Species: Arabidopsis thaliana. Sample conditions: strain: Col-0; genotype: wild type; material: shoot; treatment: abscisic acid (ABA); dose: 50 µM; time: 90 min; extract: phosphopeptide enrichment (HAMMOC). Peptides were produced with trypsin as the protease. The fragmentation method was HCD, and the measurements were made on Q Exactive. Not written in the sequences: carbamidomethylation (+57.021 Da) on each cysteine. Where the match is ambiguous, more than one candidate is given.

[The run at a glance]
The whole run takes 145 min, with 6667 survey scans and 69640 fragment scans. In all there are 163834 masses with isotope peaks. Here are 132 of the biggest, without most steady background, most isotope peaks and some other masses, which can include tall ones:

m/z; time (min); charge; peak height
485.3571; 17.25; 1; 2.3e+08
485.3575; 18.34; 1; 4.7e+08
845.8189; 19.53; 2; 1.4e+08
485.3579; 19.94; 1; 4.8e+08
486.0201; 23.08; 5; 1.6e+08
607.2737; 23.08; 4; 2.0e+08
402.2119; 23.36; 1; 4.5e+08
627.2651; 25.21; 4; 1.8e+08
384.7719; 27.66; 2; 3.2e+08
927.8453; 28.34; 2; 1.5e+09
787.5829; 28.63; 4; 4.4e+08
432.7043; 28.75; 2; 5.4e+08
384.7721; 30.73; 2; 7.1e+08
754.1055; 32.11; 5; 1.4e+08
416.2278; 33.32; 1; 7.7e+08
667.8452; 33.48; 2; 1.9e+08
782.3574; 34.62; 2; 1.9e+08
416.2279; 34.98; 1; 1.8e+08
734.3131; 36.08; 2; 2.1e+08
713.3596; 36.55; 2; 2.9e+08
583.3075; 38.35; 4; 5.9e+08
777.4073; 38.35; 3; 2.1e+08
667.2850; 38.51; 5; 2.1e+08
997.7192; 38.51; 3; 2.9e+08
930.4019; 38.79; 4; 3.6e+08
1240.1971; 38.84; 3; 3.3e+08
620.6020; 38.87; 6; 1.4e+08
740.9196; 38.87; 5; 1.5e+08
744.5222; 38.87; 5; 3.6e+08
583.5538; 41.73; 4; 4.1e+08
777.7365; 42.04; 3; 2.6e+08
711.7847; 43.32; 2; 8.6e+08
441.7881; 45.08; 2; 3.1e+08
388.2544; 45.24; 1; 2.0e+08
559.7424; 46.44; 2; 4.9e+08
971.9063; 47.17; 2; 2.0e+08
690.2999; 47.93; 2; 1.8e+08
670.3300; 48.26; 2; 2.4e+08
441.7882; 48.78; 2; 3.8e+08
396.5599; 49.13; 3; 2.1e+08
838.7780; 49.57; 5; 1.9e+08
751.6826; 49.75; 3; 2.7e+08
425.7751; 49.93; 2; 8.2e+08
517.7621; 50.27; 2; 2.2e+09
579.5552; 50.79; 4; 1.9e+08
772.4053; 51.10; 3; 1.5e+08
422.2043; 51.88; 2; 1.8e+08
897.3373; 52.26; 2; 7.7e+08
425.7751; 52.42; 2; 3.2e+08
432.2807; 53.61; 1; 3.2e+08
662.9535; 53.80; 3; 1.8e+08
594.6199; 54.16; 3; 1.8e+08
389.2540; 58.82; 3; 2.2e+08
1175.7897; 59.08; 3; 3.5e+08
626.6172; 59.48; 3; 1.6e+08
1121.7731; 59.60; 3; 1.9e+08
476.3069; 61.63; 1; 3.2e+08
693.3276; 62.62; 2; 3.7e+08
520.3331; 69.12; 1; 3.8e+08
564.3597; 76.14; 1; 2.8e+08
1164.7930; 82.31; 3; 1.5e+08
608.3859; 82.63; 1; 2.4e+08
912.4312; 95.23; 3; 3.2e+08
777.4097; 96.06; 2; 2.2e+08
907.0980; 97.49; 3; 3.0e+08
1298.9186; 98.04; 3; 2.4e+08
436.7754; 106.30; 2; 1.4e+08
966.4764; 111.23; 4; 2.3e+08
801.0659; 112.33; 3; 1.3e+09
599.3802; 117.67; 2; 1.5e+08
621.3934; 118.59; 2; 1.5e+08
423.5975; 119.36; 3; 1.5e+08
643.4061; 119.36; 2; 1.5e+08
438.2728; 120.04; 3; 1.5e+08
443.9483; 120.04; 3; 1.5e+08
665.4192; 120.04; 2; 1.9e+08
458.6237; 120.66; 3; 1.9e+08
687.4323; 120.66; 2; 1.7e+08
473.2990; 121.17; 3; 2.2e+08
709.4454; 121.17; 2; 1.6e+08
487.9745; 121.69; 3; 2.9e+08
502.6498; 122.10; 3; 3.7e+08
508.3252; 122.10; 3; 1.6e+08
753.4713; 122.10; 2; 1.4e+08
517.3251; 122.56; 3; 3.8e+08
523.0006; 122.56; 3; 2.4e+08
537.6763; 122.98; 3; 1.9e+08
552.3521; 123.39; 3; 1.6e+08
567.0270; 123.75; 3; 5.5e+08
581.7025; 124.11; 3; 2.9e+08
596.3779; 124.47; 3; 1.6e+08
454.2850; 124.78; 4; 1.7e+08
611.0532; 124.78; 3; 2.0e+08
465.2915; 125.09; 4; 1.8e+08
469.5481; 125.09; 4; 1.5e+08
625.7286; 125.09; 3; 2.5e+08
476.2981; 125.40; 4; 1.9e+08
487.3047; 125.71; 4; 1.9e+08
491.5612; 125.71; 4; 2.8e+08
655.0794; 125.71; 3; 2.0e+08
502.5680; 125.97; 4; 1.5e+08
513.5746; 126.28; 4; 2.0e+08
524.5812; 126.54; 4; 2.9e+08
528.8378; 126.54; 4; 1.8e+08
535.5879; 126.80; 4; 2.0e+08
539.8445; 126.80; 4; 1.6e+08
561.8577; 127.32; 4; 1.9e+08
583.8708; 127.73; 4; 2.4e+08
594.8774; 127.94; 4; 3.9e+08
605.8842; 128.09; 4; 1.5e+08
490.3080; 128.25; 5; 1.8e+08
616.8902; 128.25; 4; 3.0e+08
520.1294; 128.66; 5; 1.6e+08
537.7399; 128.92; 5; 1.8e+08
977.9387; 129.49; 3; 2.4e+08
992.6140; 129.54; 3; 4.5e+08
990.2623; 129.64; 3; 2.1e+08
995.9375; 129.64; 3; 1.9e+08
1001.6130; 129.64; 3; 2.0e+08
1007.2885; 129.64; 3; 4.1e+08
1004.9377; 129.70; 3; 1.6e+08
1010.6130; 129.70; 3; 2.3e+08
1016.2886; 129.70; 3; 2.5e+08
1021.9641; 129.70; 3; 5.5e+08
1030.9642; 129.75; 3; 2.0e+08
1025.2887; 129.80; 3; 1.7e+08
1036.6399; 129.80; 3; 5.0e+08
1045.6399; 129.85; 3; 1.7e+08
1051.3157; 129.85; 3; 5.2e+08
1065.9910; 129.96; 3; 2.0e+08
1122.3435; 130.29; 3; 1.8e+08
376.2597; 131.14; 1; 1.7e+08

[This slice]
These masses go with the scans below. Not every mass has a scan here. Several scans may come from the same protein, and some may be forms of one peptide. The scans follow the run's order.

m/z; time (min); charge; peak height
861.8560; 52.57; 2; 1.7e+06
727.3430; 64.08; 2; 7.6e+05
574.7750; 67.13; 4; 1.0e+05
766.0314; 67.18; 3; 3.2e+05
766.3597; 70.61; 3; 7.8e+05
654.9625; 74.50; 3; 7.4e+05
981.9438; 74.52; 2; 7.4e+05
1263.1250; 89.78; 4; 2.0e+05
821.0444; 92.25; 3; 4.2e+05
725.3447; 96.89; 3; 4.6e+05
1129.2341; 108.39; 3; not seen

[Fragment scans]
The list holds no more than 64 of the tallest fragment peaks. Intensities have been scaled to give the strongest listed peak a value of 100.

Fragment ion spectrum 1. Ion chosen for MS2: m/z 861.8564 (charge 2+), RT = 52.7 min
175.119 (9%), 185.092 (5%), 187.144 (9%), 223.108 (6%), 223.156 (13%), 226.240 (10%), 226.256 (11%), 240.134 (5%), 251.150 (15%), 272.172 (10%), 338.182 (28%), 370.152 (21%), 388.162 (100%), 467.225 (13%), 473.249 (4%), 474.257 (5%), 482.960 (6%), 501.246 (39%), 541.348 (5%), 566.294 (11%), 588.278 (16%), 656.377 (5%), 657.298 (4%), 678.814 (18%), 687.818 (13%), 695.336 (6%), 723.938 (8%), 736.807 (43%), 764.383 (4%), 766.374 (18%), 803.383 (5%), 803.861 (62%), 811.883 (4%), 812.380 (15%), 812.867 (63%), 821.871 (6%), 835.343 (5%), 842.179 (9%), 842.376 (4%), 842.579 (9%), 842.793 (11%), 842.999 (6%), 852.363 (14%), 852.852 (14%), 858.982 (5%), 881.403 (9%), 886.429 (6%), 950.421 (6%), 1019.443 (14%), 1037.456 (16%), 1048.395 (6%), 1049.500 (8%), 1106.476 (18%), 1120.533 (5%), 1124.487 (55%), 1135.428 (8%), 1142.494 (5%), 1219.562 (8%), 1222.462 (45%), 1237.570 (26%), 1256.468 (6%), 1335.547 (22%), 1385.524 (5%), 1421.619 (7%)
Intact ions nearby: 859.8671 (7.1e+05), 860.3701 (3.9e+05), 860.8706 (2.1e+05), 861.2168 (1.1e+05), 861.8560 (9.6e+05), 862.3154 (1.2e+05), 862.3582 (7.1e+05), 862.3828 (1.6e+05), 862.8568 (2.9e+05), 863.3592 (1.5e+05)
Fragment assignments: 175.119 -> y1 +R, 338.182 -> y2 +Y, 467.225 -> y3 +E, 566.294 -> y4 +V, 695.336 -> y5 +E, 766.374 -> y6 +A, 881.403 -> y7 +D, 1048.395 -> y8 +S[+79.9663], 1135.428 -> y9 +S, 1222.462 -> y10 +S, 1335.547 -> y11 +I, 736.807 -> y12++ +H, 388.162 -> b3 +SYH, 501.246 -> b4 +I, 588.278 -> b5 +S, 1385.524 -> b12, 950.421 -> y8-H3PO4, 1037.456 -> y9-H3PO4, 1124.487 -> y10-H3PO4, 1237.570 -> y11-H3PO4, 687.818 -> y12-H3PO4++, 370.152 -> b3-H2O, 657.298 -> b6-H2O, 223.108 -> a2, 473.249 -> a4, 812.867 -> parent-H3PO4++, 852.852 -> parent-H2O++, 223.156 -> internal-HI-CO, 251.150 -> internal-HI
Candidates: {"SYHISSS[+79.9663]DAEVEYR": 0.95, "SYHISS[+79.9663]SDAEVEYR": 0.05}
The peaks do not settle the modification site.
Protein: Uncharacterized protein At1g76660 (At1g76660, Q9SRE5)

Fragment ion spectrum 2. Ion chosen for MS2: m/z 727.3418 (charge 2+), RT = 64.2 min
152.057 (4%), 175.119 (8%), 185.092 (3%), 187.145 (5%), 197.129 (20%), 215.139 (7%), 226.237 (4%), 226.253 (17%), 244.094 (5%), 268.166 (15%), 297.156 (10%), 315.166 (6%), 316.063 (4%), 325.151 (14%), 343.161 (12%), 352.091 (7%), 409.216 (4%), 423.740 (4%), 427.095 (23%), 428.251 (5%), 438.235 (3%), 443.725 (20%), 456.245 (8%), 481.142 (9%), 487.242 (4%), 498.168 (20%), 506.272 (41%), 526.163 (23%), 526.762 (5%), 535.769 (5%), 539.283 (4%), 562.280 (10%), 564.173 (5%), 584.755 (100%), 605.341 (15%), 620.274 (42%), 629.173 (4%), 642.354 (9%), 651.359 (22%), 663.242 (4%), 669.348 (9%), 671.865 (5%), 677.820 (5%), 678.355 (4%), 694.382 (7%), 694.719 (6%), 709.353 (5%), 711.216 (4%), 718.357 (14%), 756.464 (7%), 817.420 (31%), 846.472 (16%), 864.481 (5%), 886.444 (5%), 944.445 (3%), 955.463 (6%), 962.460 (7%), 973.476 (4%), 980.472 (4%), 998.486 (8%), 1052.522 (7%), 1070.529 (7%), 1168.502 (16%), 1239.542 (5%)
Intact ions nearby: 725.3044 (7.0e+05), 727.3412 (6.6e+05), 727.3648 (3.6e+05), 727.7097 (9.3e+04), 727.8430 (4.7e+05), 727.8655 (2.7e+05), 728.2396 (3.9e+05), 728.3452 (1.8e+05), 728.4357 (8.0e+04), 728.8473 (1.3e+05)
Fragment assignments: 175.119 -> y1 +R, 409.216 -> y3 +YA, 506.272 -> y4 +P, 605.341 -> y5 +V, 817.420 -> y7 +PD, 1168.502 -> y10 +PSS[+79.9663], 584.755 -> y10++, 1239.542 -> y11 +A, 620.274 -> y11++, 215.139 -> b2 +LT, 886.444 -> y8-H3PO4, 443.725 -> y8-H3PO4++, 973.476 -> y9-H3PO4, 487.242 -> y9-H3PO4++, 1070.529 -> y10-H3PO4, 535.769 -> y10-H3PO4++, 197.129 -> b2-H2O, 268.166 -> b3-H2O, 539.283 -> b6-H3PO4, 187.145 -> a2, 678.355 -> parent-H3PO4++, 185.092 -> internal-PS, 352.091 -> internal-PSS[+79.9663], 564.173 -> internal-PSS[+79.9663]PD, 663.242 -> internal-PSS[+79.9663]PDV
Candidates: {"LTAPSS[+79.9663]PDVPYAR": 0.98}
Protein: Uncharacterized protein At1g76660 (At1g76660, Q9SRE5)

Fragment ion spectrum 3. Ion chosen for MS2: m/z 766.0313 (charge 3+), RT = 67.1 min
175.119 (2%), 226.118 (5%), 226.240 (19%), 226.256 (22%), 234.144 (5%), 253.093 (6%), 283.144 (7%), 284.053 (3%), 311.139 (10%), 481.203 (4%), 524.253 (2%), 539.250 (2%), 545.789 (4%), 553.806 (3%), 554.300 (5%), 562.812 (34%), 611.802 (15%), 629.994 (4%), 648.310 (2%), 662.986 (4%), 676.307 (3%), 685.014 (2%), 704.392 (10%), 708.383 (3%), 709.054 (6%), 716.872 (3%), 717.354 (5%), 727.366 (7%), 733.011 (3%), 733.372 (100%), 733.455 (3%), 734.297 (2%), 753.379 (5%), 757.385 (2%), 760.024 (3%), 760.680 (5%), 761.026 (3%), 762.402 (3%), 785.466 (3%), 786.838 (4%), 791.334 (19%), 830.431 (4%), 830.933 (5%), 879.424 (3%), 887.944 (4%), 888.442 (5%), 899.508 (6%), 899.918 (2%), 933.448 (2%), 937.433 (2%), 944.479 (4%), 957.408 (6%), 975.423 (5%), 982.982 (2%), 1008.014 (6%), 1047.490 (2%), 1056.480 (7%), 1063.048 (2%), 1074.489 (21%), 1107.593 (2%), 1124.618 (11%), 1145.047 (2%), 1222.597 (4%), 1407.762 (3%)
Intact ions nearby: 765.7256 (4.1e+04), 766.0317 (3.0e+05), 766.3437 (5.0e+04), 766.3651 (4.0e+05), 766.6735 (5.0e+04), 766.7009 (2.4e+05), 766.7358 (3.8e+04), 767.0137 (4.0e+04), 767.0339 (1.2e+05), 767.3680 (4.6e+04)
Fragment assignments: 234.144 -> y2 +SK, 1222.597 -> y11, 611.802 -> y11++, 753.379 -> y14++ +PSV, 879.424 -> y16++ +HD, 311.139 -> b2 +FY, 539.250 -> b4 +LD, 676.307 -> b5 +H, 791.334 -> b6 +D, 975.423 -> b8 +PS, 1074.489 -> b9 +V, 785.466 -> y8-H3PO4, 899.508 -> y9-H3PO4, 1124.618 -> y11-H3PO4, 562.812 -> y11-H3PO4++, 1407.762 -> y14-H3PO4, 704.392 -> y14-H3PO4++, 830.431 -> y16-H3PO4++, 887.944 -> y17-H3PO4++, 944.479 -> y18-H3PO4++, 957.408 -> b8-H2O, 1056.480 -> b9-H2O, 933.448 -> b17-H3PO4++, 982.982 -> b18-H3PO4++, 283.144 -> a2, 648.310 -> a5, 733.372 -> parent-H3PO4+++, 760.024 -> parent-H2O+++, 226.118 -> internal-PQ, 253.093 -> internal-DH, 481.203 -> internal-LDHD, 830.933 -> y16-H3PO4++ isotope, 888.442 -> y17-H3PO4++ isotope
Candidates: {"FYLDHDPSVPQNGGRLS[+79.9663]VSK": 0.98}
Protein: Uncharacterized protein At1g76660 (At1g76660, Q9SRE5)

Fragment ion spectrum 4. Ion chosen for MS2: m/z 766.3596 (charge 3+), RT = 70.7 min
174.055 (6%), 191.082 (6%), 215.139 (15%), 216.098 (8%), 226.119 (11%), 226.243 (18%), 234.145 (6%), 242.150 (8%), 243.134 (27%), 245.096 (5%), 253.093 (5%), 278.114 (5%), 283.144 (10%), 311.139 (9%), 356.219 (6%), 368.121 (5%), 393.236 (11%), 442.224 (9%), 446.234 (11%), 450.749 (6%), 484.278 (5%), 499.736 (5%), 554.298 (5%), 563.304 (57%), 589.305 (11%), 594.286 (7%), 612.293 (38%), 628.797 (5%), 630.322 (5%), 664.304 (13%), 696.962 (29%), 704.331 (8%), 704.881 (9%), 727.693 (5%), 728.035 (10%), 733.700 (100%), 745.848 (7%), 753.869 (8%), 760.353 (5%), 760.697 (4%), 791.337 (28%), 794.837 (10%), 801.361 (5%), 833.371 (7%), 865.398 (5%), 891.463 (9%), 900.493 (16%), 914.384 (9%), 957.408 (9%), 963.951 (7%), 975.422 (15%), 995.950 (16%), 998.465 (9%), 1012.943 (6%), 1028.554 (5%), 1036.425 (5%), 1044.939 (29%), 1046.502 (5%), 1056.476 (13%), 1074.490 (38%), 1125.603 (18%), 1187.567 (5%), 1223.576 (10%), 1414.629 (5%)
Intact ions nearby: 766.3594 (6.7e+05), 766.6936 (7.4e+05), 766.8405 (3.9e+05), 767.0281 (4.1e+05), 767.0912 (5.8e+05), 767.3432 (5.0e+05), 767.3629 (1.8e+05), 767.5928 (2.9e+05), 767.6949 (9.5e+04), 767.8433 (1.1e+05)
Compared with scan 3, the neutral mass is about 0.98 Da heavier. Shared peaks include that scan's b2, b6, b8, b9 and y2. Shifted by that mass, divided by the ion's charge: scan 3's y11 to 1223.576, y11++ to 612.293, y14++ to 753.869.
Fragment assignments: 234.145 -> y2 +SK, 442.224 -> y8++, 998.465 -> y9 +N[+0.9840], 499.736 -> y9++, 1223.576 -> y11 +PQ, 612.293 -> y11++, 753.869 -> y14++ +PSV, 311.139 -> b2 +FY, 791.337 -> b6, 975.422 -> b8 +PS, 1074.490 -> b9 +V, 1414.629 -> b12 +PQN[+0.9840], 393.236 -> y8-H3PO4++, 900.493 -> y9-H3PO4, 450.749 -> y9-H3PO4++, 1028.554 -> y10-H3PO4, 1125.603 -> y11-H3PO4, 563.304 -> y11-H3PO4++, 704.881 -> y14-H3PO4++, 957.408 -> b8-H2O, 1056.476 -> b9-H2O, 283.144 -> a2, 1046.502 -> a9, 733.700 -> parent-H3PO4+++, 760.353 -> parent-H2O+++, 226.119 -> internal-PQ, 253.093 -> internal-DH, 368.121 -> internal-DHD
Candidates: {"FYLDHDPSVPQN[+0.9840]GGRLS[+79.9663]VSK": 0.75, "anything else": 0.25}
Protein: Uncharacterized protein At1g76660 (At1g76660, Q9SRE5), if the peptide is right

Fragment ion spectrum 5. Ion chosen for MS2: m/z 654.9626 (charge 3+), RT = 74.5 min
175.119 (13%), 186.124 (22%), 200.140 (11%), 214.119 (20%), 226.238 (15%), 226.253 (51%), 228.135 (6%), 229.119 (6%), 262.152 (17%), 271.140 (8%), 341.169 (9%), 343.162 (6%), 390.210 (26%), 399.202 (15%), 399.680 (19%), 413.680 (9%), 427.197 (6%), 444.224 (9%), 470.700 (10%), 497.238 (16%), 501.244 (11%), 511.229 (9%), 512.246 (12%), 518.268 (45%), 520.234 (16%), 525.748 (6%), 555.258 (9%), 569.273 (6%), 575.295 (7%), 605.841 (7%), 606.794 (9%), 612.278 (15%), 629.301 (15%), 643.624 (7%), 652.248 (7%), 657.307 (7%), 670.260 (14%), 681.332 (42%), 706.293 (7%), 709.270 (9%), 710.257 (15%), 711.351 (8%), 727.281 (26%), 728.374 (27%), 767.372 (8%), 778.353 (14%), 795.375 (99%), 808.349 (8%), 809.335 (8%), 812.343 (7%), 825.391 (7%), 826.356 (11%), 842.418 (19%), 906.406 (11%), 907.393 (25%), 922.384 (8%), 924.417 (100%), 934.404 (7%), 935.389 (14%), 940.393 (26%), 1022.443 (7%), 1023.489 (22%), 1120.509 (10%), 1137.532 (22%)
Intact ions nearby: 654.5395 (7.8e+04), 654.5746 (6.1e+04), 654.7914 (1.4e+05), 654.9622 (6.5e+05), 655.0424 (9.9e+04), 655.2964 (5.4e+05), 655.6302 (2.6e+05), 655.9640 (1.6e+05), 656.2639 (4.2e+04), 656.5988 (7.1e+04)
Fragment assignments: 175.119 -> y1 +R, 262.152 -> y2 +S, 390.210 -> y3 +Q, 518.268 -> y4 +Q, 681.332 -> y5 +Y, 341.169 -> y5++, 795.375 -> y6 +N, 924.417 -> y7 +E, 1023.489 -> y8 +V, 512.246 -> y8++, 1137.532 -> y9 +N, 569.273 -> y9++, 612.278 -> y15+++, 228.135 -> b2 +QV, 670.260 -> b5 +S[+79.9663]FQ, 727.281 -> b6 +G, 826.356 -> b7 +V, 940.393 -> b8 +N, 501.244 -> y4-NH3, 778.353 -> y6-NH3, 906.406 -> y7-H2O, 907.393 -> y7-NH3, 1120.509 -> y9-NH3, 444.224 -> b4-H3PO4, 652.248 -> b5-H2O, 629.301 -> b6-H3PO4, 709.270 -> b6-H2O, 710.257 -> b6-NH3, 728.374 -> b7-H3PO4, 842.418 -> b8-H3PO4, 922.384 -> b8-H2O, 1022.443 -> b9-NH3, 200.140 -> a2, 186.124 -> internal-VN-CO, 214.119 -> internal-VN, 229.119 -> internal-VE, 271.140 -> internal-GVN, 343.162 -> internal-NVE, 399.202 -> internal-QGVN
Candidates: {"QVS[+79.9663]FQGVNVENYQQSR": 0.99}
Protein: PGG domain-containing protein (At2g31820, A0A178VYC8)

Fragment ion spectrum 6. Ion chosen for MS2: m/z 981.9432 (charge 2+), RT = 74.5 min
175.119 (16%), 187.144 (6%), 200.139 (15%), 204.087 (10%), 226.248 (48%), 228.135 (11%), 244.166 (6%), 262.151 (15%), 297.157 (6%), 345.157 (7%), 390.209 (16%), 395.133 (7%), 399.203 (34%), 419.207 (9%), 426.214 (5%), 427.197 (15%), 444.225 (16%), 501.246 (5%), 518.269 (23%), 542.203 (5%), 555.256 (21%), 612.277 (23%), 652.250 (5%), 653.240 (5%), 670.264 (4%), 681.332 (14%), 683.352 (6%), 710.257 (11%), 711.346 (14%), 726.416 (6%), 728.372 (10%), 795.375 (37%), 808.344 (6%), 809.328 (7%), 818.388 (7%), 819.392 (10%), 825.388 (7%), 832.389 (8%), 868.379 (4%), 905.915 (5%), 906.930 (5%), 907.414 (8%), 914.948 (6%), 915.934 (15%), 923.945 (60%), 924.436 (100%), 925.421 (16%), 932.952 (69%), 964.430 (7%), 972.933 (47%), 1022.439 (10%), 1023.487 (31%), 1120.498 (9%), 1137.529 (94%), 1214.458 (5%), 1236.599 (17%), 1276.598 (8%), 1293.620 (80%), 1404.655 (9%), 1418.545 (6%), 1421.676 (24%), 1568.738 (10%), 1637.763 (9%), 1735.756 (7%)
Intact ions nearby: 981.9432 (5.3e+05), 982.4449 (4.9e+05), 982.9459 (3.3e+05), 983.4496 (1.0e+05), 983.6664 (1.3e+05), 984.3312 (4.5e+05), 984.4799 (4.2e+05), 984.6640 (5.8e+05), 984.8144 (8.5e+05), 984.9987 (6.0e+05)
The same neutral mass as scan 5, at another charge and at about the same time. Recurring here: scan 5's y1, y2, y3, y4, y5, y6, y8 and y9.
Fragment assignments: 175.119 -> y1 +R, 262.151 -> y2 +S, 390.209 -> y3 +Q, 518.269 -> y4 +Q, 681.332 -> y5 +Y, 795.375 -> y6 +N, 1023.487 -> y8 +VE, 1137.529 -> y9 +N, 1236.599 -> y10 +V, 1293.620 -> y11 +G, 1421.676 -> y12 +Q, 711.346 -> y12++, 1568.738 -> y13 +F, 1735.756 -> y14 +S[+79.9663], 868.379 -> y14++, 228.135 -> b2 +QV, 395.133 -> b3 +S[+79.9663], 542.203 -> b4 +F, 670.264 -> b5 +Q, 501.246 -> y4-NH3, 1120.498 -> y9-NH3, 1276.598 -> y11-NH3, 1404.655 -> y12-NH3, 1637.763 -> y14-H3PO4, 819.392 -> y14-H3PO4++, 297.157 -> b3-H3PO4, 444.225 -> b4-H3PO4, 652.250 -> b5-H2O, 653.240 -> b5-NH3, 710.257 -> b6-NH3, 728.372 -> b7-H3PO4, 808.344 -> b7-H2O, 809.328 -> b7-NH3, 1022.439 -> b9-NH3, 200.139 -> a2, 932.952 -> parent-H3PO4++, 972.933 -> parent-H2O++
Candidates: {"QVS[+79.9663]FQGVNVENYQQSR": 0.99}
Protein: PGG domain-containing protein (At2g31820, A0A178VYC8)

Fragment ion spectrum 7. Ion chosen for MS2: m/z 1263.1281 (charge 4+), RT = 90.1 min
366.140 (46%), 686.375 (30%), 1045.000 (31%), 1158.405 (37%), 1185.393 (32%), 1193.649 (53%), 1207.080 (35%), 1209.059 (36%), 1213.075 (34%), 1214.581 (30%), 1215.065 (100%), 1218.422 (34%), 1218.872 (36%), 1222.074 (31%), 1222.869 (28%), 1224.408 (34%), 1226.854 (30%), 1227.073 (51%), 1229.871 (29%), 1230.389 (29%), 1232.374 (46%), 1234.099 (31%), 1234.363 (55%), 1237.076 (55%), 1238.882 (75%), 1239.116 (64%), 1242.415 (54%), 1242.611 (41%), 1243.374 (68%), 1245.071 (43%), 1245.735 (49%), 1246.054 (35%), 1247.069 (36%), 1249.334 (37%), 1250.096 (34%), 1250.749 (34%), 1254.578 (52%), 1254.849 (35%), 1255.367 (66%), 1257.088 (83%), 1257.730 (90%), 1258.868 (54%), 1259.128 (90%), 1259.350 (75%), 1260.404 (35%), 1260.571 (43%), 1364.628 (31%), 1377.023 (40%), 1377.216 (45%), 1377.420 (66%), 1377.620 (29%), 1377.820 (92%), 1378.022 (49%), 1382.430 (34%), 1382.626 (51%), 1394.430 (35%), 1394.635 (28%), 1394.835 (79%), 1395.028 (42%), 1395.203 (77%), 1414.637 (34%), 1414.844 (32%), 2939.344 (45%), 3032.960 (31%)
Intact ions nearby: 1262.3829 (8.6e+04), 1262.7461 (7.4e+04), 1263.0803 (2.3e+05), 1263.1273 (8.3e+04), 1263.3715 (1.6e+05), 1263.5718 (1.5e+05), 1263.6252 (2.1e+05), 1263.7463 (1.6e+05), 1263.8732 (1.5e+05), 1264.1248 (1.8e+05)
Fragment assignments: none made
Candidates: not identified

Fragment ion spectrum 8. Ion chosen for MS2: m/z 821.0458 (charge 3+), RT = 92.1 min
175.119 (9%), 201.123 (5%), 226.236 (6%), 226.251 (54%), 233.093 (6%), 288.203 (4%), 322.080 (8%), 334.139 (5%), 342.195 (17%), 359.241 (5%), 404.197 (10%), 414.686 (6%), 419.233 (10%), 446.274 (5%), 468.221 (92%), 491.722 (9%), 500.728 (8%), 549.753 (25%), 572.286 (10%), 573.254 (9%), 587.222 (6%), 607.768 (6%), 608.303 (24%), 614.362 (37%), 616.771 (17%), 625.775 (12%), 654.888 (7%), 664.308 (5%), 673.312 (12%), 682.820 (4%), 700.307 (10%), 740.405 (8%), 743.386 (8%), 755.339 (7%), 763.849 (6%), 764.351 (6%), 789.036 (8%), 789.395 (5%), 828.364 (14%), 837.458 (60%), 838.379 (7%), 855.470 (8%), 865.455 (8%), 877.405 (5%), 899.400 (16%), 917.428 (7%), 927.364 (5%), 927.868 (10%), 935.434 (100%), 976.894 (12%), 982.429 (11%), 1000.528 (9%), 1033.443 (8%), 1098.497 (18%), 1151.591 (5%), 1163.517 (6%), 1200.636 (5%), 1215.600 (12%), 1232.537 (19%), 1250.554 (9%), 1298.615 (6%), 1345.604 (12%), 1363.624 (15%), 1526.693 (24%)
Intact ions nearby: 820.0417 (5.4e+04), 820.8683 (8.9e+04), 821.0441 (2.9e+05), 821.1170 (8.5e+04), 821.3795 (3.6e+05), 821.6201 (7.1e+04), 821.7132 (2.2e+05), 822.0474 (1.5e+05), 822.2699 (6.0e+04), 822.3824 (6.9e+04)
Fragment assignments: 175.119 -> y1 +R, 288.203 -> y2 +L, 359.241 -> y3 +A, 446.274 -> y4 +S, 614.362 -> y6 +PA, 838.379 -> y8 +GS[+79.9663], 935.434 -> y9 +P, 468.221 -> y9++, 1098.497 -> y10 +Y, 549.753 -> y10++, 1298.615 -> y12 +SL, 587.222 -> b5, 700.307 -> b6 +L, 828.364 -> b7 +Q, 414.686 -> b7++, 899.400 -> b8 +A, 500.728 -> b9++ +T, 1163.517 -> b10 +Y, 1250.554 -> b11 +S, 625.775 -> b11++, 1363.624 -> b12 +L, 1526.693 -> b13 +Y, 763.849 -> b13++, 342.195 -> y7-H3PO4++, 740.405 -> y8-H3PO4, 837.458 -> y9-H3PO4, 917.428 -> y9-H2O, 419.233 -> y9-H3PO4++, 1000.528 -> y10-H3PO4, 1200.636 -> y12-H3PO4, 982.429 -> b9-H2O, 491.722 -> b9-H2O++, 573.254 -> b10-H2O++, 1232.537 -> b11-H2O, 616.771 -> b11-H2O++, 673.312 -> b12-H2O++, 755.339 -> b13-NH3++, 201.123 -> internal-SL, 322.080 -> internal-PGS[+79.9663], 764.351 -> b13++ isotope
Candidates: {"GHYNDLQATYSLYPGS[+79.9663]PASALR": 0.99}
Protein: Uncharacterized protein At1g76660 (At1g76660, Q9SRE5)

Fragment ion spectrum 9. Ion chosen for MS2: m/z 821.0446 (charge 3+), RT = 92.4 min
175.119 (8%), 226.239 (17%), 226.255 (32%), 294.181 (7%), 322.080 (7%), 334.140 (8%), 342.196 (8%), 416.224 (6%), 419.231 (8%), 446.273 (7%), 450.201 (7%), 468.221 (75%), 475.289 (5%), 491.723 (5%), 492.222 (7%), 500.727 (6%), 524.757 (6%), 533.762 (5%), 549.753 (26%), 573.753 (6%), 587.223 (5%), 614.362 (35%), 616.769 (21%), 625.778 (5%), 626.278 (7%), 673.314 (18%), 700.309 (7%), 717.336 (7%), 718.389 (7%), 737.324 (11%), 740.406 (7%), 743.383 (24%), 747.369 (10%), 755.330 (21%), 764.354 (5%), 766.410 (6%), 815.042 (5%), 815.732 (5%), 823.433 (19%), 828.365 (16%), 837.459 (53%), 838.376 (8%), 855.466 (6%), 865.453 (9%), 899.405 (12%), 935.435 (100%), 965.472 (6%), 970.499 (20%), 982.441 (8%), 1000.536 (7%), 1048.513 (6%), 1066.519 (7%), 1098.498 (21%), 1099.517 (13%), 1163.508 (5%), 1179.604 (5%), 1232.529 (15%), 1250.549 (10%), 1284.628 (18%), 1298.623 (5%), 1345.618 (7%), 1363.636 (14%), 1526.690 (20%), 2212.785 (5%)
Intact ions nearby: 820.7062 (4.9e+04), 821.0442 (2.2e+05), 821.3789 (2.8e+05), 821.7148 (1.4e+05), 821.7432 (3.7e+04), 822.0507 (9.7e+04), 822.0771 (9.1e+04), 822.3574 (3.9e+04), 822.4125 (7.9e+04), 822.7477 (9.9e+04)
The same precursor as scan 8 and at about the same time. Recurring here: that scan's y4, y6, y8, y9, y9++, y10, y10++ and y12.
Fragment assignments: 175.119 -> y1 +R, 446.273 -> y4 +SAL, 614.362 -> y6 +PA, 838.376 -> y8 +GS[+79.9663], 935.435 -> y9 +P, 468.221 -> y9++, 1098.498 -> y10 +Y, 549.753 -> y10++, 1298.623 -> y12 +SL, 587.223 -> b5, 700.309 -> b6 +L, 828.365 -> b7 +Q, 899.405 -> b8 +A, 450.201 -> b8++, 500.727 -> b9++ +T, 1163.508 -> b10 +Y, 1250.549 -> b11 +S, 625.778 -> b11++, 1363.636 -> b12 +L, 1526.690 -> b13 +Y, 342.196 -> y7-H3PO4++, 740.406 -> y8-H3PO4, 837.459 -> y9-H3PO4, 419.231 -> y9-H3PO4++, 1000.536 -> y10-H3PO4, 982.441 -> b9-H2O, 491.723 -> b9-H2O++, 492.222 -> b9-NH3++, 573.753 -> b10-NH3++, 1232.529 -> b11-H2O, 616.769 -> b11-H2O++, 1345.618 -> b12-H2O, 673.314 -> b12-H2O++, 755.330 -> b13-NH3++, 815.042 -> parent-H2O+++, 322.080 -> internal-PGS[+79.9663], 626.278 -> b11++ isotope
Candidates: {"GHYNDLQATYSLYPGS[+79.9663]PASALR": 0.99}
Protein: Uncharacterized protein At1g76660 (At1g76660, Q9SRE5)

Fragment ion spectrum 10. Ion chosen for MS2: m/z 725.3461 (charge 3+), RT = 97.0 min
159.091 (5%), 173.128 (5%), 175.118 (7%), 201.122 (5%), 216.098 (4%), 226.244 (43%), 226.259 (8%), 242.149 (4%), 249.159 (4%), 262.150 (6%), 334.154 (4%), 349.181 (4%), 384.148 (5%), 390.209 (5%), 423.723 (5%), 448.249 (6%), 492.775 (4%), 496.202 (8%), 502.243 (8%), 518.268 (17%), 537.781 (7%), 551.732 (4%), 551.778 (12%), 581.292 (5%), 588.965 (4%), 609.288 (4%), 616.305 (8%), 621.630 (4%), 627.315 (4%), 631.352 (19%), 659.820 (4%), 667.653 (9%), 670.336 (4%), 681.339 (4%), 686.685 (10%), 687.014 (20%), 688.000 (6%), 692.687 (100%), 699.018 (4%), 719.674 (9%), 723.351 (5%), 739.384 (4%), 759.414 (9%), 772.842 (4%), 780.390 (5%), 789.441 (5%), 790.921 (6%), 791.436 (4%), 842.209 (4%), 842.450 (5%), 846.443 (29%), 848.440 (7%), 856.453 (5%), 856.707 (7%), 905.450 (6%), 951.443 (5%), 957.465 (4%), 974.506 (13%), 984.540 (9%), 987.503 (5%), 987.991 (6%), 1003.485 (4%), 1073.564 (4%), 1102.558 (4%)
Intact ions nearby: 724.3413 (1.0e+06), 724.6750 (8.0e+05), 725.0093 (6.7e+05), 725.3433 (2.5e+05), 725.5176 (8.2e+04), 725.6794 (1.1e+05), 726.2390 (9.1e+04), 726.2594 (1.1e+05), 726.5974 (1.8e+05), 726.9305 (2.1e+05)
Fragment assignments: 175.118 -> y1 +R, 262.150 -> y2 +S, 390.209 -> y3 +Q, 518.268 -> y4 +Q, 631.352 -> y5 +L, 759.414 -> y6 +Q, 846.443 -> y7 +S, 423.723 -> y7++, 974.506 -> y8 +Q, 1073.564 -> y9 +V, 670.336 -> y11++ +HE, 790.921 -> y13++ +IK, 848.440 -> y14++ +D, 621.630 -> y15+++ +S[+79.9663], 957.465 -> y8-NH3, 496.202 -> b5-H3PO4, 609.288 -> b6-H3PO4, 1003.485 -> b9-H3PO4, 502.243 -> b9-H3PO4++, 1102.558 -> b10-H3PO4, 551.778 -> b10-H3PO4++, 723.351 -> b13-H3PO4++, 692.687 -> parent-H3PO4+++, 719.674 -> parent-NH3+++, 173.128 -> internal-TV-CO, 201.122 -> internal-TV, 216.098 -> internal-QS, 242.149 -> internal-QL
Candidates: {"[-17.0265]-QTVS[+79.9663]DIKHEVQSQLQQSR": 0.65, "[-17.0265]-QT[+79.9663]VSDIKHEVQSQLQQSR": 0.35}
The peaks do not settle the modification site.
Protein: PGG domain-containing protein (At2g31820, A0A178VYC8)

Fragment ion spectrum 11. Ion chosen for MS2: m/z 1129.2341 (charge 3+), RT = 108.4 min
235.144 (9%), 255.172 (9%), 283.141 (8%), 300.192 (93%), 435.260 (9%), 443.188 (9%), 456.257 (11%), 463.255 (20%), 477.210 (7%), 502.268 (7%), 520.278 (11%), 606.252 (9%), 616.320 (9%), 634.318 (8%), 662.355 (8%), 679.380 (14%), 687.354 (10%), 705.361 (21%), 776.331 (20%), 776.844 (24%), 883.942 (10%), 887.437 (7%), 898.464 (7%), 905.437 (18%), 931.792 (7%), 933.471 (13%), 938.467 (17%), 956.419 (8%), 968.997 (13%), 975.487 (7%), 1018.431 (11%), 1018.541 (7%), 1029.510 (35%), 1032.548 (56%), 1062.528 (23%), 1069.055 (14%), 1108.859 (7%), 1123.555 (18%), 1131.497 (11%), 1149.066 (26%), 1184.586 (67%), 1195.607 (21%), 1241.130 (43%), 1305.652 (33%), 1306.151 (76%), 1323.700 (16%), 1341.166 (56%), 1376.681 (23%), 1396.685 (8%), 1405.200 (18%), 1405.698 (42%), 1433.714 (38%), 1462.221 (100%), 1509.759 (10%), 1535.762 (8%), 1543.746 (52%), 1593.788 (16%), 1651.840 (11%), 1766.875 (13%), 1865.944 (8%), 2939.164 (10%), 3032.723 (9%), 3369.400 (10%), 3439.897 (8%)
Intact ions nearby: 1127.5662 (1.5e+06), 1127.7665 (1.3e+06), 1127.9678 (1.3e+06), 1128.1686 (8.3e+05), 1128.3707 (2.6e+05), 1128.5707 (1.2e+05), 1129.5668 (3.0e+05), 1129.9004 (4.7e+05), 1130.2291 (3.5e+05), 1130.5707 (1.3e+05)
Fragment assignments: 1032.548 -> y9, 1195.607 -> y10 +Y, 1323.700 -> y11 +K, 662.355 -> y11++, 1509.759 -> y13 +AD, 1651.840 -> y15 +AA, 1766.875 -> y16 +D, 883.942 -> y16++, 1865.944 -> y17 +V, 933.471 -> y17++, 968.997 -> y18++ +A, 1069.055 -> y20++ +SL, 1149.066 -> y21++ +C, 1184.586 -> y22++ +A, 1241.130 -> y23++ +I, 1305.652 -> y24++ +E, 1341.166 -> y25++ +A, 1376.681 -> y26++ +A, 1405.200 -> y27++ +G, 1433.714 -> y28++ +G, 1462.221 -> y29++ +G, 1543.746 -> y30++ +Y, 1062.528 -> y31+++ +V, 300.192 -> b3 +SIV, 463.255 -> b4 +Y, 520.278 -> b5 +G, 634.318 -> b7 +GG, 705.361 -> b8 +A, 905.437 -> b10 +AE, 1396.685 -> y27-NH3++, 502.268 -> b5-H2O, 687.354 -> b8-H2O, 887.437 -> b10-H2O, 435.260 -> a4, 1123.555 -> parent-NH3+++, 1306.151 -> y24++ isotope, 1405.698 -> y27++ isotope
Candidates: {"SIVYGGGAAEIACSLAVDAAADKYPGVEQYAIR": 0.99}
Protein: T-complex protein 1 subunit epsilon (CCT5, O04450)

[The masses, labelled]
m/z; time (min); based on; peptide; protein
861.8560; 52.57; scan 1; SYHISSS[+79.9663]DAEVEYR (site uncertain); At1g76660
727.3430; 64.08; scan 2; LTAPSS[+79.9663]PDVPYAR; At1g76660
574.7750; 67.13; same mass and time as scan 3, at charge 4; FYLDHDPSVPQNGGRLS[+79.9663]VSK; At1g76660
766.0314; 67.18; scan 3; FYLDHDPSVPQNGGRLS[+79.9663]VSK; At1g76660
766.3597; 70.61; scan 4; FYLDHDPSVPQN[+0.9840]GGRLS[+79.9663]VSK (uncertain); At1g76660, if the peptide is right
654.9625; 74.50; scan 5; QVS[+79.9663]FQGVNVENYQQSR; PGG domain-containing protein (A0A178VYC8)
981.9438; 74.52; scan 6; QVS[+79.9663]FQGVNVENYQQSR; PGG domain-containing protein (A0A178VYC8)
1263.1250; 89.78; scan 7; unlabelled; -
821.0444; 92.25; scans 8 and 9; GHYNDLQATYSLYPGS[+79.9663]PASALR; At1g76660
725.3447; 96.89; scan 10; [-17.0265]-QTVS[+79.9663]DIKHEVQSQLQQSR (site uncertain); PGG domain-containing protein (A0A178VYC8)
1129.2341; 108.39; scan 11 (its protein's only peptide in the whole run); SIVYGGGAAEIACSLAVDAAADKYPGVEQYAIR; CCT5 (rests on one peptide)

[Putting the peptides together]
- Scans 1, 2, 3, 8 and 9: 4 peptides of Uncharacterized protein At1g76660 (At1g76660, Q9SRE5). These scans cover residues 147-159, 173-194, 247-266 and 402-415 of its 431 residues. Scan 4 may belong here too.
- Scans 5, 6 and 10: 2 peptides of PGG domain-containing protein (At2g31820, A0A178VYC8). These scans cover residues 59-74 and 436-453 of its 662 residues.